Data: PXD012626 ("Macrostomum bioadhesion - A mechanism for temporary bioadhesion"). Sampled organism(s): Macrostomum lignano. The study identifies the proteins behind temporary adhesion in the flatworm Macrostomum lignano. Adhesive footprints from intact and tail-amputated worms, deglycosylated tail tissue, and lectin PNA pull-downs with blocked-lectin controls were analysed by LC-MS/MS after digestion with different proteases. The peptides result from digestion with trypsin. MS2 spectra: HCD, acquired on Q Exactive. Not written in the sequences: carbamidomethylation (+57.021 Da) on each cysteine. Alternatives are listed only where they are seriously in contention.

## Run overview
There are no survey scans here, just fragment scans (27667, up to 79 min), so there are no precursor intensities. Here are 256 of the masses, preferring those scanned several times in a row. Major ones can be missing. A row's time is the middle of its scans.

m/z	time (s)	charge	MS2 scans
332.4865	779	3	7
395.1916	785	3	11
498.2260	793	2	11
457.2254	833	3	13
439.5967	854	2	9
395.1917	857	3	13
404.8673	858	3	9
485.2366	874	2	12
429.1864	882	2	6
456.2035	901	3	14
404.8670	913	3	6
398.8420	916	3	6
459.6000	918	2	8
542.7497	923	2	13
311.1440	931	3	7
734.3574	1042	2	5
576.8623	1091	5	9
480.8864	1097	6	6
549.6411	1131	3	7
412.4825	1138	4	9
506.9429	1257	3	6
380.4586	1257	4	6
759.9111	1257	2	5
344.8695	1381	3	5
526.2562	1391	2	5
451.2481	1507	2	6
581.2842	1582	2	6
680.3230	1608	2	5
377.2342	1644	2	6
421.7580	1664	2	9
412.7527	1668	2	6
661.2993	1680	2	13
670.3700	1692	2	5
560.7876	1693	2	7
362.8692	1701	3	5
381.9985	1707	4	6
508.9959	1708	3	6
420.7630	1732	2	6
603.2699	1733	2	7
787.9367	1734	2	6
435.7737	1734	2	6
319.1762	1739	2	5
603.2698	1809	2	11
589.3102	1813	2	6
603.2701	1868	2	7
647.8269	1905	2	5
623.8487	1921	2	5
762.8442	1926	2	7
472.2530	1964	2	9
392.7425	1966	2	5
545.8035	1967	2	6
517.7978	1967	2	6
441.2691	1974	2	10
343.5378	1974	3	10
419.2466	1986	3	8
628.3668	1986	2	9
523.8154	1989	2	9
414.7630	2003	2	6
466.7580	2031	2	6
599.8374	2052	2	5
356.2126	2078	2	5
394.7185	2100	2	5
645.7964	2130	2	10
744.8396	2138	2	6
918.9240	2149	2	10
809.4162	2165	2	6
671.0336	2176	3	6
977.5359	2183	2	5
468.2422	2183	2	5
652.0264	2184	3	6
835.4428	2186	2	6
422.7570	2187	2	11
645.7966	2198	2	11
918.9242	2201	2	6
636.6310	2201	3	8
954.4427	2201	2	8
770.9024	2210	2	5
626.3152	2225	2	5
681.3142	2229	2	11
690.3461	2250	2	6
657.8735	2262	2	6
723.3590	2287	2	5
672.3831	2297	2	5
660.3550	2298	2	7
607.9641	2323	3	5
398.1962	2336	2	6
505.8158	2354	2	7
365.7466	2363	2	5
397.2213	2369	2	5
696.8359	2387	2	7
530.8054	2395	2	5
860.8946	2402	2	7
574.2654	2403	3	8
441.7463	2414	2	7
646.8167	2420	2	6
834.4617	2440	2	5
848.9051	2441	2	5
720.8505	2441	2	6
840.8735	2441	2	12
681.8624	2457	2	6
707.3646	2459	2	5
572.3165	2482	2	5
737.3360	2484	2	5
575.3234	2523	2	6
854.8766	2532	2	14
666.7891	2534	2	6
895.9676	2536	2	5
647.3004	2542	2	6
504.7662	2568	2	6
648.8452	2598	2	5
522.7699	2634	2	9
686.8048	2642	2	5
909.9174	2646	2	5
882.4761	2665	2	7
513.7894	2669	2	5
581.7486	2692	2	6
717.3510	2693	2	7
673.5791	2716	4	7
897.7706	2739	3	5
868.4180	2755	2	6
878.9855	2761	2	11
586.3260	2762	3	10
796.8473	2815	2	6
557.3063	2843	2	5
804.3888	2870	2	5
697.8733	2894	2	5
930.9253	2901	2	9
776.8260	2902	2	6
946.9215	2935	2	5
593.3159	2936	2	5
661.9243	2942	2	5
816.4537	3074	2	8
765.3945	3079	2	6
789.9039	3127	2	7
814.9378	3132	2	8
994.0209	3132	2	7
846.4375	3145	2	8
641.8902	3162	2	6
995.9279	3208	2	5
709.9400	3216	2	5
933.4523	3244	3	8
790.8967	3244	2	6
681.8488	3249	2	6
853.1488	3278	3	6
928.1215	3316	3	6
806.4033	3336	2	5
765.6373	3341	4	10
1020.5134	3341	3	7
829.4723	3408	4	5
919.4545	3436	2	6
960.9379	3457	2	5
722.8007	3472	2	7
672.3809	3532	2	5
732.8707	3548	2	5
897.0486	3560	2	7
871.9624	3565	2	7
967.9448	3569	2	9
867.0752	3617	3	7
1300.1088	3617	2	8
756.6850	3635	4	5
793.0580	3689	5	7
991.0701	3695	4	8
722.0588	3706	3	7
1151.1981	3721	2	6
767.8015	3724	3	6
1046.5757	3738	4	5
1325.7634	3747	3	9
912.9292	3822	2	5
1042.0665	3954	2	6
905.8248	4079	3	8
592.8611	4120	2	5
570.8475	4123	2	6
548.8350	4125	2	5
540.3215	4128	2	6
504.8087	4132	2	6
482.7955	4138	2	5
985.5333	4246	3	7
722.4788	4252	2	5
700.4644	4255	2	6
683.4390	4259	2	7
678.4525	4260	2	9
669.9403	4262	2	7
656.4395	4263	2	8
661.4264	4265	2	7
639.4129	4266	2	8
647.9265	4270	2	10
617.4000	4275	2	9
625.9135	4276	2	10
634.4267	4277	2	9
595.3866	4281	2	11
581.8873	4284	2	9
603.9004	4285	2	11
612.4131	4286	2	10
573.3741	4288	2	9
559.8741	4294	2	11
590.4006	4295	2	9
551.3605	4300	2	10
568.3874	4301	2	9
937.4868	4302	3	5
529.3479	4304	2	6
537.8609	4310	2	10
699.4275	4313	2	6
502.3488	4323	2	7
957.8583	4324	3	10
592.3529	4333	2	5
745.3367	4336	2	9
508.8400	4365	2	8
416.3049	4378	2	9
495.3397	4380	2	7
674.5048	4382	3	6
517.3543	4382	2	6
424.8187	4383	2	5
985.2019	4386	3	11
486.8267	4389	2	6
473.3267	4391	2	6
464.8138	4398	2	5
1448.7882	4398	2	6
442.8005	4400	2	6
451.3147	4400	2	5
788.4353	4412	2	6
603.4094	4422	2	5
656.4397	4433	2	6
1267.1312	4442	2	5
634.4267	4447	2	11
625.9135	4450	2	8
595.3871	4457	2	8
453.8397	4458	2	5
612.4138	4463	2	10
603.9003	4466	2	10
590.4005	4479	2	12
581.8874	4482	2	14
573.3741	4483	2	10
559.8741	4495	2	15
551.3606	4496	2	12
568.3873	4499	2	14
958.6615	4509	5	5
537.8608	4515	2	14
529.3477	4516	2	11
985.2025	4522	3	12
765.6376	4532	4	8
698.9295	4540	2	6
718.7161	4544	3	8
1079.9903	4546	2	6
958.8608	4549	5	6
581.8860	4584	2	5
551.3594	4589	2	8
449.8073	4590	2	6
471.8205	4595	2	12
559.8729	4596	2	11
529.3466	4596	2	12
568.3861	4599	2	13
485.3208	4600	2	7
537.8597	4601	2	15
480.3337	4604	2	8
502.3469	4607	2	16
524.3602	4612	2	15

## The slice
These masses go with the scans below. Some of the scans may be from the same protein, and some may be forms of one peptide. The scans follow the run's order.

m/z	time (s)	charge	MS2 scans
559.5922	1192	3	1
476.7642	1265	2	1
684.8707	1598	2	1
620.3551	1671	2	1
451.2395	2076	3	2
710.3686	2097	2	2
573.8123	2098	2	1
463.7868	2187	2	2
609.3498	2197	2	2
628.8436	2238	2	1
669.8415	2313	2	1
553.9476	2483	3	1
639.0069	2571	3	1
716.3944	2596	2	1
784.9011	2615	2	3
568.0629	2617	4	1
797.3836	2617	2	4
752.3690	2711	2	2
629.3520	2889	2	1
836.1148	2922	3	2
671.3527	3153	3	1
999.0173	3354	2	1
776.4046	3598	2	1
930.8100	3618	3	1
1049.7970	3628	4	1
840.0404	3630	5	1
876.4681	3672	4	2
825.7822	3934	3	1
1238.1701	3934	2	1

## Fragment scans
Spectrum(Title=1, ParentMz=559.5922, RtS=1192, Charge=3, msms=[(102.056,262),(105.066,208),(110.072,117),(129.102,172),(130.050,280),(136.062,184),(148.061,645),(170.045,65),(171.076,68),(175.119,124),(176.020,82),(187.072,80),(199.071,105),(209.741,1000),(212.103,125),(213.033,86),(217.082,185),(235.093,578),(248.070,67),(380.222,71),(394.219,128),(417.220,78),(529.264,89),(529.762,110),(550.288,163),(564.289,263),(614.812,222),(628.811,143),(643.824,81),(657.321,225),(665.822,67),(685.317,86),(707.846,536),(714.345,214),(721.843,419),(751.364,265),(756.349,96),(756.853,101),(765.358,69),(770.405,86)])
Rank 1: unidentified

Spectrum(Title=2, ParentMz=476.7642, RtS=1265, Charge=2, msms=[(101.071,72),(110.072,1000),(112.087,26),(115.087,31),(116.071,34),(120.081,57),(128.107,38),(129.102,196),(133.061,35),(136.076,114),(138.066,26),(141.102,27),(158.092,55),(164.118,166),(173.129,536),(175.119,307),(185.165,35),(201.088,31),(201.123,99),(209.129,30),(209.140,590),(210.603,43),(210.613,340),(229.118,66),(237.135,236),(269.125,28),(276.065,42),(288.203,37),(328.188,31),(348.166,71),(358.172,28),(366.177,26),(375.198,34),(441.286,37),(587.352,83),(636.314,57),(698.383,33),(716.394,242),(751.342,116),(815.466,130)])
Rank 1: HVEVLAER - near certain
What each peak is: 175.119 is y1; 375.198 is y3; 587.352 is y5; 716.394 is y6; 815.466 is y7; 237.135 is b2; 366.177 is b3; 158.092 is y1-NH3; 358.172 is y3-NH3; 698.383 is y6-H2O; 348.166 is b3-H2O; 209.140 is a2; 201.088 is AE internal; 201.123 is VE-CO internal; 229.118 is VE internal; 328.188 is VEV internal; 110.072 is H immonium; 112.087 is R-NH3 immonium

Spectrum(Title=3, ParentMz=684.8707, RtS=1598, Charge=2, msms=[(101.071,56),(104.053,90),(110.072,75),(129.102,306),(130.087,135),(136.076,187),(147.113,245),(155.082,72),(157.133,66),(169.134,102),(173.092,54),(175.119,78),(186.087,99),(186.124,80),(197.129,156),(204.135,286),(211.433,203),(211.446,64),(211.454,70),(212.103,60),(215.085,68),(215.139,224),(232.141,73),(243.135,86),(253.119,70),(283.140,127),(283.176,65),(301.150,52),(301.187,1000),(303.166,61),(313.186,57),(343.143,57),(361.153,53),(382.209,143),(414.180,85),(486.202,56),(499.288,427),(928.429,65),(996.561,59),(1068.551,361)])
Rank 1: ELIARPICDPGK - likely
What each peak is: 147.113 is y1; 204.135 is y2; 301.187 is y3; 243.135 is b2; 1068.551 is b9; 129.102 is y1-H2O; 130.087 is y1-NH3; 186.124 is y2-H2O; 283.176 is y3-H2O; 215.139 is a2; 155.082 is PG internal; 486.202 is PICD internal

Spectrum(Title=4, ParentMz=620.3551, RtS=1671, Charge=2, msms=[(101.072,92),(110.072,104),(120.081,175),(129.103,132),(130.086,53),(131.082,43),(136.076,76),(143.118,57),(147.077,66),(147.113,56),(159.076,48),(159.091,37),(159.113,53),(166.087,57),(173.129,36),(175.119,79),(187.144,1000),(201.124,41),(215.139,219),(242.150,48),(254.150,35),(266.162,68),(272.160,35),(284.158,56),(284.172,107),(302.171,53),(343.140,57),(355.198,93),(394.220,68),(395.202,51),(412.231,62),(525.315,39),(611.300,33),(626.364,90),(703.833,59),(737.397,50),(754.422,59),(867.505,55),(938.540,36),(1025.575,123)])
Rank 1: TLSALQTIQHK - near certain
What each peak is: 147.113 is y1; 284.172 is y2; 412.231 is y3; 525.315 is y4; 626.364 is y5; 754.422 is y6; 867.505 is y7; 938.540 is y8; 1025.575 is y9; 215.139 is b2; 302.171 is b3; 129.103 is y1-H2O; 130.086 is y1-NH3; 266.162 is y2-H2O; 394.220 is y3-H2O; 395.202 is y3-NH3; 737.397 is y6-NH3; 284.158 is b3-H2O; 355.198 is b4-H2O; 187.144 is a2; 131.082 is SA-CO internal; 159.076 is SA internal; 173.129 is LS-CO internal; 201.124 is LS internal; 242.150 is LQ internal; 254.150 is LSA-H2O internal; 272.160 is LSA internal; 101.072 is Q immonium; 110.072 is H immonium

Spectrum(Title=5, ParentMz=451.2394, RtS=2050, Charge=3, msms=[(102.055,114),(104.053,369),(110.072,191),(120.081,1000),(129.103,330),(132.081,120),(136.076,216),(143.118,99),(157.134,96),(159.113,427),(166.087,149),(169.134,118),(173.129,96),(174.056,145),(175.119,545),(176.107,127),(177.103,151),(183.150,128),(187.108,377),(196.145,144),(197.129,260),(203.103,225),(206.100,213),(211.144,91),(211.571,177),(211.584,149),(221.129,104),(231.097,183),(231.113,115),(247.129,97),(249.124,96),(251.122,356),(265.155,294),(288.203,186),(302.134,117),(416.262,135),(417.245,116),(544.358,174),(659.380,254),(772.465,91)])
Rank 1: MFTEAIDKLQR - near certain
What each peak is: 175.119 is y1; 416.262 is y3; 544.358 is y4; 659.380 is y5; 772.465 is y6; 251.122 is a2; 302.134 is TEA internal; 102.055 is E immonium; 104.053 is M immonium; 120.081 is F immonium

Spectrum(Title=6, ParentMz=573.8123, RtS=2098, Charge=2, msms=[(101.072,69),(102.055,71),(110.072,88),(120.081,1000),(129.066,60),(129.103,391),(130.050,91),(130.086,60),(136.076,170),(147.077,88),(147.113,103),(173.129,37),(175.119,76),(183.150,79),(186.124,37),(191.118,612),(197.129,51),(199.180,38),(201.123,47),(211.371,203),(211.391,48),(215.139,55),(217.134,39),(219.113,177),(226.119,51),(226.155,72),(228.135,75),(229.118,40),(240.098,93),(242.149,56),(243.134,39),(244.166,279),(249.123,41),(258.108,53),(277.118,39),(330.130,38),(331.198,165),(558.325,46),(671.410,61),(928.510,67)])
Rank 1: AFEQLNLSPK - near certain
What each peak is: 147.113 is y1; 244.166 is y2; 331.198 is y3; 558.325 is y5; 671.410 is y6; 928.510 is y8; 219.113 is b2; 129.103 is y1-H2O; 130.086 is y1-NH3; 226.155 is y2-H2O; 191.118 is a2; 173.129 is LS-CO internal; 201.123 is LS internal; 228.135 is LN internal; 240.098 is EQ-H2O internal; 242.149 is QL internal; 249.123 is FE-CO internal; 258.108 is EQ internal; 277.118 is FE internal; 101.072 is Q immonium; 102.055 is E immonium; 120.081 is F immonium

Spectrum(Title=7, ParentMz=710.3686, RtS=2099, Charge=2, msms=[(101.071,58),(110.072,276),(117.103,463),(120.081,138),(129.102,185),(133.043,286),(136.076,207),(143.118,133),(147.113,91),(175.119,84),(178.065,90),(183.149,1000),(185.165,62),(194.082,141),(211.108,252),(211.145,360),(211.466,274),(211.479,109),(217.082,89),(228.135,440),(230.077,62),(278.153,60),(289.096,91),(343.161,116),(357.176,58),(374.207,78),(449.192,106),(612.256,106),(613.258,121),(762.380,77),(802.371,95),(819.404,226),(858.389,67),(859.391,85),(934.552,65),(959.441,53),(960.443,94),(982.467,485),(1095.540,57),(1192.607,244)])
Rank 1: VQPIYGGANEIMK - near certain
What each peak is: 147.113 is y1; 278.153 is y2; 762.380 is y7; 819.404 is y8; 982.467 is y9; 1095.540 is y10; 1192.607 is y11; 228.135 is b2; 129.102 is y1-H2O; 374.207 is y3-NH3; 802.371 is y8-NH3; 211.108 is b2-NH3; 357.176 is NEI internal; 101.071 is Q immonium; 136.076 is Y immonium

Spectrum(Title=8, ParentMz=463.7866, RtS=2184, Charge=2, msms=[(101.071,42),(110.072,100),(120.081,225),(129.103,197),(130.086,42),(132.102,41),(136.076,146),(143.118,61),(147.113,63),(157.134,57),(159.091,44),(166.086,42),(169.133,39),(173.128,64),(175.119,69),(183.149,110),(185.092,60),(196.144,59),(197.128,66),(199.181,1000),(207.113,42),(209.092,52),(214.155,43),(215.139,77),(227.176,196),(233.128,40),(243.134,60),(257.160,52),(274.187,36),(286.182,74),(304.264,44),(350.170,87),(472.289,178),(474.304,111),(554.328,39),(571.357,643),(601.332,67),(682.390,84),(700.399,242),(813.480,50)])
Rank 1: LLEVSPIR - very likely
What each peak is: 175.119 is y1; 472.289 is y4; 571.357 is y5; 286.182 is y5^2; 700.399 is y6; 813.480 is y7; 227.176 is b2; 554.328 is y5-NH3; 682.390 is y6-H2O; 199.181 is a2; 185.092 is SP internal; 215.139 is LE-CO internal; 243.134 is LE internal

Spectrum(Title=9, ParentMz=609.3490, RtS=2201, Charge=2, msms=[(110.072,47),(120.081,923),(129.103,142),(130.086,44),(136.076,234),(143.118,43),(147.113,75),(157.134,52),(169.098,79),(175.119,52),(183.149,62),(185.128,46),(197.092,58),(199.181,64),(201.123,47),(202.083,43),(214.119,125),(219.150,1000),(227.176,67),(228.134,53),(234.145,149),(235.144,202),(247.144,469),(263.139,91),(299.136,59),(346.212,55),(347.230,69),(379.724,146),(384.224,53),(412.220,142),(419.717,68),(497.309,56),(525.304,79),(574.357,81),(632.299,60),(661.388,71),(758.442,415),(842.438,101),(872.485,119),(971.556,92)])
Rank 1: FVVNPSGGLISK - near certain
What each peak is: 147.113 is y1; 234.145 is y2; 347.230 is y3; 574.357 is y6; 661.388 is y7; 758.442 is y8; 379.724 is y8^2; 872.485 is y9; 971.556 is y10; 247.144 is b2; 346.212 is b3; 129.103 is y1-H2O; 130.086 is y1-NH3; 219.150 is a2; 199.181 is LI-CO internal; 201.123 is IS internal; 202.083 is SGG internal; 214.119 is VN internal; 227.176 is LI internal; 228.134 is GGL internal; 299.136 is NPS internal; 412.220 is PSGGL internal; 525.304 is PSGGLI internal; 120.081 is F immonium

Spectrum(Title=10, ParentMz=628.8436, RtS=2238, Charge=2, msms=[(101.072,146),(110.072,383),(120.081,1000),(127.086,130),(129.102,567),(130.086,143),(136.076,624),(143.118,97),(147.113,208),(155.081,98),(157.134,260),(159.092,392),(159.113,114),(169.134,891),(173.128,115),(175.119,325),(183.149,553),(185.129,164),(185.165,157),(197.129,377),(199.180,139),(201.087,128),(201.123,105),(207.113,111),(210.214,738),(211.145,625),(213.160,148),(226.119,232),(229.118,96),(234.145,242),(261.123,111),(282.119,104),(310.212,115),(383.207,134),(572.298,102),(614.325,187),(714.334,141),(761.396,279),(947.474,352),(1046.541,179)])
Rank 1: LPVWFGSHVSK - near certain
What each peak is: 147.113 is y1; 234.145 is y2; 614.325 is y6; 761.396 is y7; 947.474 is y8; 1046.541 is y9; 572.298 is y10^2; 211.145 is b2; 310.212 is b3; 129.102 is y1-H2O; 130.086 is y1-NH3; 183.149 is a2; 169.134 is PV-CO internal; 197.129 is PV internal; 282.119 is GSH internal; 383.207 is PVW internal; 110.072 is H immonium; 120.081 is F immonium; 159.092 is W immonium

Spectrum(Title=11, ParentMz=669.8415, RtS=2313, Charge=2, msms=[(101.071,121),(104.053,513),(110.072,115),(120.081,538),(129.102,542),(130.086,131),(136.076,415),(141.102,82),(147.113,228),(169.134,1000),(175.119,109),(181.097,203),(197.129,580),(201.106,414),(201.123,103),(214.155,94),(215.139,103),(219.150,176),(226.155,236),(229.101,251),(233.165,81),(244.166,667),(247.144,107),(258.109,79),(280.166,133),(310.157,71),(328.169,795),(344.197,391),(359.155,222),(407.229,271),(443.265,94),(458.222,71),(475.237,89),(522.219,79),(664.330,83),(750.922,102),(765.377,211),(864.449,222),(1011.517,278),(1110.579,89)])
Rank 1: MPVFVTEQYPK - near certain
What each peak is: 147.113 is y1; 244.166 is y2; 407.229 is y3; 664.330 is y5; 765.377 is y6; 864.449 is y7; 1011.517 is y8; 1110.579 is y9; 229.101 is b2; 328.169 is b3; 475.237 is b4; 129.102 is y1-H2O; 130.086 is y1-NH3; 226.155 is y2-H2O; 310.157 is b3-H2O; 201.106 is a2; 169.134 is PV-CO internal; 197.129 is PV internal; 201.123 is VT internal; 219.150 is VF-CO internal; 247.144 is VF internal; 258.109 is EQ internal; 344.197 is PVF internal; 359.155 is TEQ internal; 443.265 is PVFV internal; 458.222 is VTEQ internal; 522.219 is TEQY internal; 101.071 is Q immonium; 104.053 is M immonium; 120.081 is F immonium; 136.076 is Y immonium

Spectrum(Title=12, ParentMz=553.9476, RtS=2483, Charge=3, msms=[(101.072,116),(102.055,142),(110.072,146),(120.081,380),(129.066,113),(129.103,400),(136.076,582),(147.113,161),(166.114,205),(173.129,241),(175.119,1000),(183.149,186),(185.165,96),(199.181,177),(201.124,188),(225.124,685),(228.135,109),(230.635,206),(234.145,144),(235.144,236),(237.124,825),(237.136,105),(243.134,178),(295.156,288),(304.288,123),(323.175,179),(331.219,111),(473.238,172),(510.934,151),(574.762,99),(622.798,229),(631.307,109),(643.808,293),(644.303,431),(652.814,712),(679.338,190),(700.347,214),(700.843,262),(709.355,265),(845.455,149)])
Rank 1: [Acetyl]-SLLSEVERDEERR - near certain
What each peak is: 175.119 is y1; 331.219 is y2; 166.114 is y2^2; 230.635 is y3^2; 295.156 is y4^2; 652.814 is y10^2; 709.355 is y11^2; 473.238 is y11^3; 510.934 is y12^3; 243.134 is b2; 643.808 is y10-H2O^2; 644.303 is y10-NH3^2; 700.347 is y11-H2O^2; 700.843 is y11-NH3^2; 225.124 is b2-H2O; 102.055 is a1; 173.129 is LS-CO internal; 201.124 is LS internal

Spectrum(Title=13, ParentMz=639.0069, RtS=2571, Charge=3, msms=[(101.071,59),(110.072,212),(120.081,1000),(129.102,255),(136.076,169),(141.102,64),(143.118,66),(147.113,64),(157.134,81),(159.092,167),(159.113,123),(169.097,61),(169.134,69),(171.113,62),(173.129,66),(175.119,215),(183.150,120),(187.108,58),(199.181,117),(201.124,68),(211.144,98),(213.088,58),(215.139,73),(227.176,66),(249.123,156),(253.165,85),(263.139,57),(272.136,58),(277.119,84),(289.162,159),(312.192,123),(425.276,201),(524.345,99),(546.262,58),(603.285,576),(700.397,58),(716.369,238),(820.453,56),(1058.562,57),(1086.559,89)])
Rank 1: FEDVRLPASALLGQENR - near certain
What each peak is: 175.119 is y1; 289.162 is y2; 546.262 is y4; 603.285 is y5; 716.369 is y6; 1058.562 is y10; 277.119 is b2; 1086.559 is b10; 272.136 is y2-NH3; 249.123 is a2; 141.102 is PA-CO internal; 143.118 is LG-CO internal; 169.097 is PA internal; 171.113 is LG internal; 183.150 is LP-CO internal; 199.181 is LL-CO internal; 211.144 is LP internal; 227.176 is LL internal; 101.071 is Q immonium; 120.081 is F immonium

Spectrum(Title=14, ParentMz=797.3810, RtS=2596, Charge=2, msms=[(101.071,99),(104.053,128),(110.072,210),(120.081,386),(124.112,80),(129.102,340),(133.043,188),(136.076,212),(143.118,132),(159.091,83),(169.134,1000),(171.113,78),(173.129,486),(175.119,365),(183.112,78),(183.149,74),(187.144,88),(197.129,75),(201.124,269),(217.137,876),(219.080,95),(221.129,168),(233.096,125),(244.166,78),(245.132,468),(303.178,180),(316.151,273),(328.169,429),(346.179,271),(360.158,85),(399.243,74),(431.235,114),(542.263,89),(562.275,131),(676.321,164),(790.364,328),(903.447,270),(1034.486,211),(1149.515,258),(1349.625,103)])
Rank 1: LMTVDMLNNMQGAR - near certain
What each peak is: 175.119 is y1; 303.178 is y3; 431.235 is y4; 562.275 is y5; 676.321 is y6; 790.364 is y7; 903.447 is y8; 1034.486 is y9; 1149.515 is y10; 1349.625 is y12; 245.132 is b2; 346.179 is b3; 328.169 is b3-H2O; 542.263 is b5-H2O; 217.137 is a2; 173.129 is TV-CO internal; 183.112 is TV-H2O internal; 201.124 is TV internal; 233.096 is MT internal; 316.151 is TVD internal; 360.158 is DML internal; 101.071 is Q immonium; 104.053 is M immonium

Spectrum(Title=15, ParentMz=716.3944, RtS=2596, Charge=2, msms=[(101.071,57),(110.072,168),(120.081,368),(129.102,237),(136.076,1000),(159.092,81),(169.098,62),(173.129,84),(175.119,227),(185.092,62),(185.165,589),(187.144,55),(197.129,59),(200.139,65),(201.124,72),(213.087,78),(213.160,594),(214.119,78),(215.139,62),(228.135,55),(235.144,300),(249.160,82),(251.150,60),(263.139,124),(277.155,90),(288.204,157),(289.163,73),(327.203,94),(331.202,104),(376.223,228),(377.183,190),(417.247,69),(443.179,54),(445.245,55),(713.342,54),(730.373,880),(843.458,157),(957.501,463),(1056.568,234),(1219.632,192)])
Rank 1: VLYVNLPSEELR - near certain
What each peak is: 175.119 is y1; 288.204 is y2; 417.247 is y3; 730.373 is y6; 843.458 is y7; 957.501 is y8; 1056.568 is y9; 1219.632 is y10; 213.160 is b2; 376.223 is b3; 713.342 is y6-NH3; 185.165 is a2; 185.092 is PS internal; 200.139 is NL-CO internal; 214.119 is VN internal; 228.135 is NL internal; 235.144 is YV-CO internal; 249.160 is LY-CO internal; 263.139 is YV internal; 277.155 is LY internal; 327.203 is VNL internal; 377.183 is YVN internal; 443.179 is PSEE internal; 136.076 is Y immonium

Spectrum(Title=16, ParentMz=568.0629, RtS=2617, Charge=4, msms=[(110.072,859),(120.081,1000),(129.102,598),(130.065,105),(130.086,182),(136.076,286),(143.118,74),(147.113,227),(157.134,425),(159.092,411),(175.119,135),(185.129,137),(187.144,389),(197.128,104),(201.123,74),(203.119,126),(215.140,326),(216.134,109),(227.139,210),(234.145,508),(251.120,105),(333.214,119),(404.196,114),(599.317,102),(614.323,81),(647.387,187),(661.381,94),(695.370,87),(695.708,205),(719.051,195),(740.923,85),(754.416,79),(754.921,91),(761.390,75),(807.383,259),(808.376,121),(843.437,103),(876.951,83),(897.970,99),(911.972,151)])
Rank 1: LATDALRDRLPVWFGSHVSK picked at isotope +1 - very likely
What each peak is: 147.113 is y1; 234.145 is y2; 333.214 is y3; 614.323 is y6; 761.390 is y7; 695.370 is y18^3; 719.051 is y19^3; 185.129 is b2; 661.381 is b12^2; 754.416 is b13^2; 129.102 is y1-H2O; 130.086 is y1-NH3; 216.134 is y2-H2O; 157.134 is a2; 197.128 is PV internal; 110.072 is H immonium; 120.081 is F immonium; 159.092 is W immonium; 695.708 is y18^3+i; 754.921 is b13^2+i

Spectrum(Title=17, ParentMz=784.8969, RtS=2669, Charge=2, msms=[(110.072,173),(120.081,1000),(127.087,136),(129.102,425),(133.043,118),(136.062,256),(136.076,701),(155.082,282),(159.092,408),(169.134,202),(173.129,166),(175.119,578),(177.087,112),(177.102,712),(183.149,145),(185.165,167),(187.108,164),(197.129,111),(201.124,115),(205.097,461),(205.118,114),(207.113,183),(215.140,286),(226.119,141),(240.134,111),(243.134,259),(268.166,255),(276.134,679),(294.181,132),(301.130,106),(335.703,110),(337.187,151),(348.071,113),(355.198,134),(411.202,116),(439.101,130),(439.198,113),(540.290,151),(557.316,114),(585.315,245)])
Rank 1: GFAYLMSELPRER - very likely
What each peak is: 175.119 is y1; 557.316 is y4; 205.097 is b2; 276.134 is b3; 439.198 is b4; 540.290 is y4-NH3; 177.102 is a2; 411.202 is a4; 215.140 is EL-CO internal; 243.134 is EL internal; 120.081 is F immonium; 136.076 is Y immonium

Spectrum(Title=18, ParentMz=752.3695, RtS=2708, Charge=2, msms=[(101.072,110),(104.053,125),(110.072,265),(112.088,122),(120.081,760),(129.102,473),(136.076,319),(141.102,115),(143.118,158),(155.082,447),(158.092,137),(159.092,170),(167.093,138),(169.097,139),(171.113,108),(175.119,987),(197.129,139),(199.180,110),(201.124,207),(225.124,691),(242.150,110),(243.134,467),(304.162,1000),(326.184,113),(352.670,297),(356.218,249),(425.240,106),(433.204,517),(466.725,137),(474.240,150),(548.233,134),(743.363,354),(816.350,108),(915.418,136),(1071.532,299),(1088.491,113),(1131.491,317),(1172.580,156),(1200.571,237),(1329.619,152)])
Rank 1: [Acetyl]-SLLSEVERDEER - near certain
What each peak is: 175.119 is y1; 304.162 is y2; 433.204 is y3; 548.233 is y4; 466.725 is y7^2; 243.134 is b2; 356.218 is b3; 1071.532 is b9; 1200.571 is b10; 1329.619 is b11; 158.092 is y1-NH3; 816.350 is y6-NH3; 915.418 is y7-NH3; 1131.491 is y9-NH3; 225.124 is b2-H2O; 425.240 is b4-H2O; 1172.580 is a10; 743.363 is precursor-H2O^2; 201.124 is LS internal; 112.088 is R-NH3 immonium

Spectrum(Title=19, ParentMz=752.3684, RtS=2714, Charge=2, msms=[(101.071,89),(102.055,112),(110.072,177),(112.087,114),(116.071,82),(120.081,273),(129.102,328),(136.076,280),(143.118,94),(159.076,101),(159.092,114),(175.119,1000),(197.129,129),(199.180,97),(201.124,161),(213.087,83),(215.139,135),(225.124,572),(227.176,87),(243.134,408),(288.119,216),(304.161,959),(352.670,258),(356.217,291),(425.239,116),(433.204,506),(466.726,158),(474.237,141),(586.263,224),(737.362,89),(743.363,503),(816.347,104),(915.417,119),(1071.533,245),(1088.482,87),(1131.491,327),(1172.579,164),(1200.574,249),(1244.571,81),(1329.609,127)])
Same precursor as scan 18 and at about the same time. Shared peaks include scan 18's b3, b9, b10, b11, y1, y2, y3 and y7^2.
Rank 1: [Acetyl]-SLLSEVERDEER - near certain
What each peak is: 175.119 is y1; 304.161 is y2; 433.204 is y3; 466.726 is y7^2; 243.134 is b2; 356.217 is b3; 1071.533 is b9; 1200.574 is b10; 1329.609 is b11; 816.347 is y6-NH3; 915.417 is y7-NH3; 1131.491 is y9-NH3; 1244.571 is y10-NH3; 225.124 is b2-H2O; 425.239 is b4-H2O; 102.055 is a1; 215.139 is a2; 1172.579 is a10; 743.363 is precursor-H2O^2; 199.180 is LL-CO internal; 201.124 is LS internal; 227.176 is LL internal; 112.087 is R-NH3 immonium

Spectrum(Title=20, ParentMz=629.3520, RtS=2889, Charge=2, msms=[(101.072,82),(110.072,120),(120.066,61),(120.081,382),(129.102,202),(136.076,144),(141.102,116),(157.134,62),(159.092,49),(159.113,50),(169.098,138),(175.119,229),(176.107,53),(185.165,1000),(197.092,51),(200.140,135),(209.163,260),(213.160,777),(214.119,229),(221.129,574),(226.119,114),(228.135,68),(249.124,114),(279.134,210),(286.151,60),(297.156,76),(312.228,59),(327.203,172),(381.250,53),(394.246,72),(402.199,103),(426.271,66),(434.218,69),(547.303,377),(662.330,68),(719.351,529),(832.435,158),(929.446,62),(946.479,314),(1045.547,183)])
Rank 1: VLVNIGDLMQR - near certain
What each peak is: 175.119 is y1; 434.218 is y3; 547.303 is y4; 662.330 is y5; 719.351 is y6; 832.435 is y7; 946.479 is y8; 1045.547 is y9; 213.160 is b2; 312.228 is b3; 426.271 is b4; 286.151 is y2-NH3; 929.446 is y8-NH3; 185.165 is a2; 200.140 is NI-CO internal; 214.119 is VN internal; 228.135 is NI internal; 327.203 is LVN internal; 101.072 is Q immonium

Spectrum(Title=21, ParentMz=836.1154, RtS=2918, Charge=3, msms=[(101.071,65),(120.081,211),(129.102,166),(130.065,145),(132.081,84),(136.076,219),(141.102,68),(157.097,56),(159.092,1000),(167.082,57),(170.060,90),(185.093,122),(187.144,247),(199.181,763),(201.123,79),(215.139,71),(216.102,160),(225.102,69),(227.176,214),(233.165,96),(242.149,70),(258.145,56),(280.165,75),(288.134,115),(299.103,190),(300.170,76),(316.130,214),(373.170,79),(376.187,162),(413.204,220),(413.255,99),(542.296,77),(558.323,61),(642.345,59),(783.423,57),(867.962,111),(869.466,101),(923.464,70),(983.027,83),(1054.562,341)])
Rank 1: IIWEPSLDSGLLQPGGREPSGGKL - toss-up
What each peak is: 558.323 is y6; 1054.562 is y11; 983.027 is y20^2; 227.176 is b2; 413.255 is b3; 542.296 is b4; 199.181 is a2; 157.097 is PS-CO internal; 167.082 is PS-H2O internal; 185.093 is PS internal; 201.123 is SL internal; 242.149 is LQ internal; 258.145 is SGL internal; 288.134 is WE-CO internal; 300.170 is IW internal; 316.130 is WE internal; 373.170 is LDSG internal; 413.204 is PSLD internal; 101.071 is Q immonium; 159.092 is W immonium

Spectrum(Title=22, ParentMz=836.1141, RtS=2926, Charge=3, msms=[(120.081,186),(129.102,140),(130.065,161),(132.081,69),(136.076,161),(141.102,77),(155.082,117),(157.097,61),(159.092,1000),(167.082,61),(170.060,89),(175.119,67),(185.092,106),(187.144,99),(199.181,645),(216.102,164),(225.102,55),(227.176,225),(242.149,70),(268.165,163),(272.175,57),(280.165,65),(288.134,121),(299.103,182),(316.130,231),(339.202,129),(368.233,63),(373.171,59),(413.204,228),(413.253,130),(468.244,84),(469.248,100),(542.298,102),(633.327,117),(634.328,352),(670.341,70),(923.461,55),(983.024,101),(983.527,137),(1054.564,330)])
Rank 1: IIWEPSLDSGLLQPGGREPSGGKL - toss-up
What each peak is: 1054.564 is y11; 983.024 is y20^2; 227.176 is b2; 413.253 is b3; 542.298 is b4; 670.341 is y7-NH3; 199.181 is a2; 155.082 is PG internal; 157.097 is PS-CO internal; 167.082 is PS-H2O internal; 185.092 is PS internal; 242.149 is LQ internal; 288.134 is WE-CO internal; 316.130 is WE internal; 339.202 is LQP internal; 373.171 is LDSG internal; 413.204 is PSLD internal; 159.092 is W immonium; 983.527 is y20^2+i

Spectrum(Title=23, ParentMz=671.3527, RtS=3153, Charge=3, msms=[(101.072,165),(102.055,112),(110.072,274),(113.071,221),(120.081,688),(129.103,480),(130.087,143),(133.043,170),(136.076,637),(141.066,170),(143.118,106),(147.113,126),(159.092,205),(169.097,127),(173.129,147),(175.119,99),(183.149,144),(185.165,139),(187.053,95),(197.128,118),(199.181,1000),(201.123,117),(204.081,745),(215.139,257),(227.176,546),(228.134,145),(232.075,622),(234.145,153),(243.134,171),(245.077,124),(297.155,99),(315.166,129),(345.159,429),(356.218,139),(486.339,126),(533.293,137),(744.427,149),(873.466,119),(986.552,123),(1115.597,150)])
Rank 1: CAILINSLQDTLHGIESK - very likely
What each peak is: 147.113 is y1; 234.145 is y2; 533.293 is y5; 232.075 is b2; 345.159 is b3; 129.103 is y1-H2O; 130.087 is y1-NH3; 133.043 is a1; 204.081 is a2; 297.155 is INS-H2O internal; 315.166 is INS internal; 101.072 is Q immonium; 102.055 is E immonium; 110.072 is H immonium

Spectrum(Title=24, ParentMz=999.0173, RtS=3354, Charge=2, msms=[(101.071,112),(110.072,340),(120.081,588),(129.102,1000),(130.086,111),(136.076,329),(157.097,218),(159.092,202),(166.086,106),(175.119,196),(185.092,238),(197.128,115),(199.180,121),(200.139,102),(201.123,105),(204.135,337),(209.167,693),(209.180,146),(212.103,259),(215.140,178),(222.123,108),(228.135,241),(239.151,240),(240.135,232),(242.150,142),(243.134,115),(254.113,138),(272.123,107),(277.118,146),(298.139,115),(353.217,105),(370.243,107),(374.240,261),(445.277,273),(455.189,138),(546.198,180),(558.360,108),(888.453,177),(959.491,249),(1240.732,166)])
Rank 1: no confident match
Seems to contain ions of: SPSCNPNPAEVTALIAGLGK (2+), giving 185.092 is b2; 204.135 is y2; 272.123 is b3; 374.240 is y4; 445.277 is y5; 546.198 is b5; 558.360 is y6

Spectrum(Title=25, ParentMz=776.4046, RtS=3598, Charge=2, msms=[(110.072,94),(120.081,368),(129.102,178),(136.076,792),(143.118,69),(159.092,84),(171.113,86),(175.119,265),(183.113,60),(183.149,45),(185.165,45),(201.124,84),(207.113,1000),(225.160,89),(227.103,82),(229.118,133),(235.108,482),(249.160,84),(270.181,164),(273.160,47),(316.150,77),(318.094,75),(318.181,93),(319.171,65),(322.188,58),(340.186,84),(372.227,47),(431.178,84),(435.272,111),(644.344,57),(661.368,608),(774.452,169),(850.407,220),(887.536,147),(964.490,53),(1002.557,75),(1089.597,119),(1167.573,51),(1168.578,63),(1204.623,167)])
Rank 1: AYIDSDLLPELFR - near certain
What each peak is: 175.119 is y1; 322.188 is y2; 435.272 is y3; 661.368 is y5; 774.452 is y6; 887.536 is y7; 1002.557 is y8; 1089.597 is y9; 1204.623 is y10; 235.108 is b2; 644.344 is y5-NH3; 207.113 is a2; 201.124 is ID-CO internal; 227.103 is PE internal; 229.118 is ID internal; 316.150 is IDS internal; 318.094 is DSD internal; 340.186 is LPE internal; 431.178 is IDSD internal; 120.081 is F immonium; 136.076 is Y immonium
Probably mixed in: LGVLGFLPFSAEGSR (2+), giving 171.113 is b2; 270.181 is b3; 319.171 is y3; 850.407 is y8; 1167.573 is y11

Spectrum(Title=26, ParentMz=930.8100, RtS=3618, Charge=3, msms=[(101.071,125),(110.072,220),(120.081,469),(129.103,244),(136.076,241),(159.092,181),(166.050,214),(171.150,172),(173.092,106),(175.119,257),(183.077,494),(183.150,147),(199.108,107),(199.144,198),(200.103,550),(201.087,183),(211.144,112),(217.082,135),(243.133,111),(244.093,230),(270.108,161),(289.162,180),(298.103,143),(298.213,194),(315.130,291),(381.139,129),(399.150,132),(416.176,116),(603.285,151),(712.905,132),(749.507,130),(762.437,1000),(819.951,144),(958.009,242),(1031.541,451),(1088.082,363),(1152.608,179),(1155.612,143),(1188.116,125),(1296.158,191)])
Relative to scan 13, this peptide measures about 875.41 Da heavier. Recurring here: that scan's y1, y2 and y5.
Rank 1: AQDTAELFFEDVRLPASALLGQENR - near certain
What each peak is: 175.119 is y1; 289.162 is y2; 603.285 is y5; 1155.612 is y11; 712.905 is y13^2; 762.437 is y14^2; 819.951 is y15^2; 958.009 is y17^2; 1031.541 is y18^2; 1088.082 is y19^2; 1152.608 is y20^2; 1188.116 is y21^2; 1296.158 is y23^2; 200.103 is b2; 315.130 is b3; 416.176 is b4; 183.077 is b2-NH3; 298.103 is b3-NH3; 399.150 is b4-NH3; 173.092 is TA internal; 183.150 is LP-CO internal; 201.087 is AE internal; 211.144 is LP internal; 217.082 is DT internal; 243.133 is EL internal; 244.093 is QD internal; 298.213 is ALL internal; 101.071 is Q immonium; 120.081 is F immonium

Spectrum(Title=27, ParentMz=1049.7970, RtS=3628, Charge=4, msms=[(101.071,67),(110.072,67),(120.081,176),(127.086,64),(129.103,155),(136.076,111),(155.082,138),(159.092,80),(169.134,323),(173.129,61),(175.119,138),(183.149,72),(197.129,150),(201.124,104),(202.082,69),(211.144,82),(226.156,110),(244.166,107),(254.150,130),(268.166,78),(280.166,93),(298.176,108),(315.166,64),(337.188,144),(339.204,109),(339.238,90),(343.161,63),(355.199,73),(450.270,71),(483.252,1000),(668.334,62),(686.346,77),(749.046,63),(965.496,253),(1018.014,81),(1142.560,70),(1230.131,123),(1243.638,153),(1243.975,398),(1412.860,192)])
Rank 1: IGPVTPLQFYQEHVKPLVDLGAQVCLVNDPRNPYYR - toss-up
What each peak is: 175.119 is y1; 965.496 is y7; 483.252 is y7^2; 1018.014 is y17^2; 1230.131 is y21^2; 1243.638 is y31^3; 268.166 is b3; 450.270 is b5-H2O; 127.086 is GP-CO internal; 155.082 is GP internal; 169.134 is PV-CO internal; 173.129 is VT-CO internal; 183.149 is PL-CO internal; 197.129 is PV internal; 201.124 is VT internal; 211.144 is PL internal; 226.156 is KP internal; 254.150 is GPV internal; 280.166 is PVT-H2O internal; 298.176 is PVT internal; 339.204 is PLQ internal; 339.238 is KPL internal; 355.199 is GPVT internal; 101.071 is Q immonium; 110.072 is H immonium; 120.081 is F immonium; 136.076 is Y immonium; 1243.975 is y31^3+i

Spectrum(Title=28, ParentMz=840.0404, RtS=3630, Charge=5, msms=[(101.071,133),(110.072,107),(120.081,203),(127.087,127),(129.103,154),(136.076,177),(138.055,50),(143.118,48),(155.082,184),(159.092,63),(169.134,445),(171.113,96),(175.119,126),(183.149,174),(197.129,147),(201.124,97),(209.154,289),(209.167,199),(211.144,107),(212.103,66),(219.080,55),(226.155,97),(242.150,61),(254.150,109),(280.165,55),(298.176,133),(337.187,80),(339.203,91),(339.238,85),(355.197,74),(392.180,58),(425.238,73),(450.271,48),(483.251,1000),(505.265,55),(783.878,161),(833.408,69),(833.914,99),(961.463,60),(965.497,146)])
Rank 1: IGPVTPLQFYQEHVKPLVDLGAQVCLVNDPRNPYYR - toss-up
What each peak is: 175.119 is y1; 965.497 is y7; 483.251 is y7^2; 783.878 is y12^2; 833.408 is y13^2; 961.463 is y16^2; 171.113 is b2; 450.271 is b5-H2O; 143.118 is a2; 127.087 is GP-CO internal; 155.082 is GP internal; 169.134 is PV-CO internal; 183.149 is PL-CO internal; 197.129 is PV internal; 201.124 is VT internal; 211.144 is PL internal; 212.103 is NP internal; 226.155 is KP internal; 242.150 is LQ internal; 254.150 is GPV internal; 280.165 is PVT-H2O internal; 298.176 is PVT internal; 339.203 is PLQ internal; 339.238 is KPL internal; 355.197 is GPVT internal; 425.238 is PLVD internal; 101.071 is Q immonium; 110.072 is H immonium; 120.081 is F immonium; 136.076 is Y immonium; 833.914 is y13^2+i

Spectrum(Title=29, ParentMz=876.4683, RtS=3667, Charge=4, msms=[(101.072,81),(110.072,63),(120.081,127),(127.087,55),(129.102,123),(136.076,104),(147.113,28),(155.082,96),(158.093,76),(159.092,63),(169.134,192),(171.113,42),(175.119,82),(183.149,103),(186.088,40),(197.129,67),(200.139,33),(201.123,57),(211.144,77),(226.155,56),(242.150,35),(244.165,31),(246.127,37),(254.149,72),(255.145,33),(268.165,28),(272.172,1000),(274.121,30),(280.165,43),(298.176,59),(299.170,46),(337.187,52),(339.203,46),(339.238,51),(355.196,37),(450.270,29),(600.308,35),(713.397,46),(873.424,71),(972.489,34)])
Rank 1: IGPVTPLQFYQEHVKPLVDLGAQVCLVNDPR - very likely
What each peak is: 175.119 is y1; 272.172 is y2; 600.308 is y5; 713.397 is y6; 873.424 is y7; 972.489 is y8; 171.113 is b2; 268.165 is b3; 158.093 is y1-NH3; 255.145 is y2-NH3; 450.270 is b5-H2O; 127.087 is GP-CO internal; 155.082 is GP internal; 169.134 is PV-CO internal; 183.149 is PL-CO internal; 197.129 is PV internal; 201.123 is VT internal; 211.144 is PL internal; 226.155 is KP internal; 242.150 is LQ internal; 246.127 is CL-CO internal; 254.149 is GPV internal; 274.121 is CL internal; 280.165 is PVT-H2O internal; 298.176 is PVT internal; 299.170 is AQV internal; 339.203 is PLQ internal; 339.238 is KPL internal; 355.196 is GPVT internal; 101.072 is Q immonium; 110.072 is H immonium; 120.081 is F immonium; 136.076 is Y immonium

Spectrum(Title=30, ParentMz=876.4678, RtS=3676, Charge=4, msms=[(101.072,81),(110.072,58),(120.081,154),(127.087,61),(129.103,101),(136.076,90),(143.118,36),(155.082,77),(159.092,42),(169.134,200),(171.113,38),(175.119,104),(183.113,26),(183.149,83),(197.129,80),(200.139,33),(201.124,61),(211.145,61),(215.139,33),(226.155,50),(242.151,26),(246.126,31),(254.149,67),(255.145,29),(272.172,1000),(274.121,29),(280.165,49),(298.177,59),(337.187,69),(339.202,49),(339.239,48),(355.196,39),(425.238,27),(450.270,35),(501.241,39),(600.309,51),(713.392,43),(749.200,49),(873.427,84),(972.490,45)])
The same precursor as scan 29 and at about the same time. Recurring here: that scan's b2, y1, y2, y5, y6, y7 and y8.
Rank 1: IGPVTPLQFYQEHVKPLVDLGAQVCLVNDPR - very likely
What each peak is: 175.119 is y1; 272.172 is y2; 501.241 is y4; 600.309 is y5; 713.392 is y6; 873.427 is y7; 972.490 is y8; 171.113 is b2; 255.145 is y2-NH3; 450.270 is b5-H2O; 143.118 is a2; 127.087 is GP-CO internal; 155.082 is GP internal; 169.134 is PV-CO internal; 183.113 is VT-H2O internal; 183.149 is PL-CO internal; 197.129 is PV internal; 201.124 is VT internal; 211.145 is PL internal; 226.155 is KP internal; 242.151 is LQ internal; 246.126 is CL-CO internal; 254.149 is GPV internal; 274.121 is CL internal; 280.165 is PVT-H2O internal; 298.177 is PVT internal; 339.202 is PLQ internal; 339.239 is KPL internal; 355.196 is GPVT internal; 425.238 is PLVD internal; 101.072 is Q immonium; 110.072 is H immonium; 120.081 is F immonium; 136.076 is Y immonium

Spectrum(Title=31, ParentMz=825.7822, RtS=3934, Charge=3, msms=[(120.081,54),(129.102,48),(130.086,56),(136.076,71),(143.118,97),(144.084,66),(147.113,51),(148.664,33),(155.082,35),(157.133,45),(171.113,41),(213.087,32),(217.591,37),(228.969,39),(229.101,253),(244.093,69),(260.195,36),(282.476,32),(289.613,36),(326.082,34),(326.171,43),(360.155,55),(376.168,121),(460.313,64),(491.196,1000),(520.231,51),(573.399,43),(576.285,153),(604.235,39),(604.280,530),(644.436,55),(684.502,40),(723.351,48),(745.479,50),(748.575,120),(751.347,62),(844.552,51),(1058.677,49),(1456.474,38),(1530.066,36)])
Rank 1: AVQDAAAGDYAAAIETLVTAISLIK - very likely
What each peak is: 147.113 is y1; 260.195 is y2; 460.313 is y4; 573.399 is y5; 644.436 is y6; 745.479 is y7; 844.552 is y8; 1058.677 is y10; 171.113 is b2; 129.102 is y1-H2O; 130.086 is y1-NH3; 143.118 is a2; 136.076 is Y immonium

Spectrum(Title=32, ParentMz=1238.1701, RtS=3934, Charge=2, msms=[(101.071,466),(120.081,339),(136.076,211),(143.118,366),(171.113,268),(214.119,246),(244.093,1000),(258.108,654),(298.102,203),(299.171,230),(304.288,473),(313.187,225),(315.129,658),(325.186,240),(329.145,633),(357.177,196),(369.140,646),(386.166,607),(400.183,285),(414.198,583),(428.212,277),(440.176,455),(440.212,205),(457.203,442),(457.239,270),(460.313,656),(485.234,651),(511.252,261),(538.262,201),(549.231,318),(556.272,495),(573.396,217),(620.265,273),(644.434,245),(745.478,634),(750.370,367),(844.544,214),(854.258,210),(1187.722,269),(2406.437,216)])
Same neutral mass as scan 31, at another charge and at about the same time. Recurring here: that scan's b2, y4, y5, y6, y7 and y8.
Rank 1: AVQDAAAGDYAAAIETLVTAISLIK - very likely
What each peak is: 460.313 is y4; 573.396 is y5; 644.434 is y6; 745.478 is y7; 844.544 is y8; 1187.722 is y11; 171.113 is b2; 299.171 is b3; 414.198 is b4; 485.234 is b5; 556.272 is b6; 538.262 is b6-H2O; 143.118 is a2; 457.239 is a5; 214.119 is AAA internal; 244.093 is AGD internal; 258.108 is DAA internal; 315.129 is QDA internal; 329.145 is DAAA internal; 386.166 is QDAA internal; 101.071 is Q immonium; 136.076 is Y immonium

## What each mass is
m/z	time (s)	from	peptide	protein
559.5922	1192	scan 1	unassigned	-
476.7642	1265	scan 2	HVEVLAER	Sterol carrier protein 2 (A0A1I8HQ05)
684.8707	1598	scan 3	ELIARPICDPGK (uncertain)	Long-chain-acyl-CoA dehydrogenase (A0A267EDP9), if the peptide is right
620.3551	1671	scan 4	TLSALQTIQHK	Long-chain-acyl-CoA dehydrogenase (A0A267EDP9)
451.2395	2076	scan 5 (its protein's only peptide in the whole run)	MFTEAIDKLQR	Tetraspanin (A0A1I8I334) (rests on one peptide)
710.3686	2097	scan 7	VQPIYGGANEIMK	Long-chain-acyl-CoA dehydrogenase (A0A267EDP9)
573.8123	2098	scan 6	AFEQLNLSPK	RNA helicase (A0A267F0P8)
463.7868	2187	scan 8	LLEVSPIR	-
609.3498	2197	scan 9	FVVNPSGGLISK	Sterol carrier protein 2 (A0A1I8HQ05)
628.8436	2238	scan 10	LPVWFGSHVSK	Bleomycin hydrolase (A0A1I8G844)
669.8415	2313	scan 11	MPVFVTEQYPK	Isochorismatase domain-containing protein (A0A1I8F191)
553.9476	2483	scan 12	[Acetyl]-SLLSEVERDEERR	RNA helicase (A0A267F0P8)
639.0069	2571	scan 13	FEDVRLPASALLGQENR	Long-chain-acyl-CoA dehydrogenase (A0A267EDP9)
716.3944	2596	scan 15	VLYVNLPSEELR	Bleomycin hydrolase (A0A1I8G844)
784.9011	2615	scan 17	GFAYLMSELPRER	Long-chain-acyl-CoA dehydrogenase (A0A267EDP9)
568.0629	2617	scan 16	LATDALRDRLPVWFGSHVSK picked at isotope +1	Bleomycin hydrolase (A0A1I8G844)
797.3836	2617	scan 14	LMTVDMLNNMQGAR	Bleomycin hydrolase (A0A1I8G844)
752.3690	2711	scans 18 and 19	[Acetyl]-SLLSEVERDEER	RNA helicase (A0A267F0P8)
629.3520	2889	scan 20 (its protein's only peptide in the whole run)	VLVNIGDLMQR	Fe2OG dioxygenase domain-containing protein (A0A1I8HK12) (rests on one peptide)
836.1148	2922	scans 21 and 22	IIWEPSLDSGLLQPGGREPSGGKL (uncertain)	Isochorismatase domain-containing protein (A0A1I8F191), if the peptide is right
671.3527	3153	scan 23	CAILINSLQDTLHGIESK	Cleavage and polyadenylation specificity factor subunit 6 (A0A267E667)
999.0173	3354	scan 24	unassigned	-
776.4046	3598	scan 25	AYIDSDLLPELFR	Bleomycin hydrolase (A0A1I8G844)
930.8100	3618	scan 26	AQDTAELFFEDVRLPASALLGQENR	Long-chain-acyl-CoA dehydrogenase (A0A267EDP9)
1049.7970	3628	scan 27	IGPVTPLQFYQEHVKPLVDLGAQVCLVNDPRNPYYR (uncertain)	Bleomycin hydrolase (A0A1I8G844), if the peptide is right
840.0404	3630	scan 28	IGPVTPLQFYQEHVKPLVDLGAQVCLVNDPRNPYYR (uncertain)	Bleomycin hydrolase (A0A1I8G844), if the peptide is right
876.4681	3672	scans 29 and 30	IGPVTPLQFYQEHVKPLVDLGAQVCLVNDPR	Bleomycin hydrolase (A0A1I8G844)
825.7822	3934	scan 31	AVQDAAAGDYAAAIETLVTAISLIK	Cleavage and polyadenylation specificity factor subunit 6 (A0A267E667)
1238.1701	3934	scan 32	AVQDAAAGDYAAAIETLVTAISLIK	Cleavage and polyadenylation specificity factor subunit 6 (A0A267E667)

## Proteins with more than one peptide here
- Scans 2 and 9: 2 peptides of Sterol carrier protein 2 (A0A1I8HQ05). These scans cover residues 135-142 and 334-345 of its 539 residues.
- Scans 4, 7, 13, 17 and 26: 5 peptides of Long-chain-acyl-CoA dehydrogenase (BOX15_Mlig010023g1, A0A267EDP9). These scans cover residues 247-284, 315-325 and 399-411 of its 423 residues. Scan 3 may belong here too.
- Scans 6, 12, 18 and 19: 3 peptides of RNA helicase (BOX15_Mlig033472g1, A0A267F0P8). These scans cover residues 16-28 and 82-91 of its 472 residues.
- Scans 10, 14, 15, 16, 25, 29 and 30: 6 peptides of Bleomycin hydrolase (A0A1I8G844). These scans cover residues 226-238, 281-311, 317-330, 332-343 and 345-364 of its 489 residues. Scans 27 and 28 may belong here too.
- Scans 23, 31 and 32: 2 peptides of Cleavage and polyadenylation specificity factor subunit 6 (BOX15_Mlig004238g1, A0A267E667). These scans cover residues 541-565 and 575-592 of its 684 residues.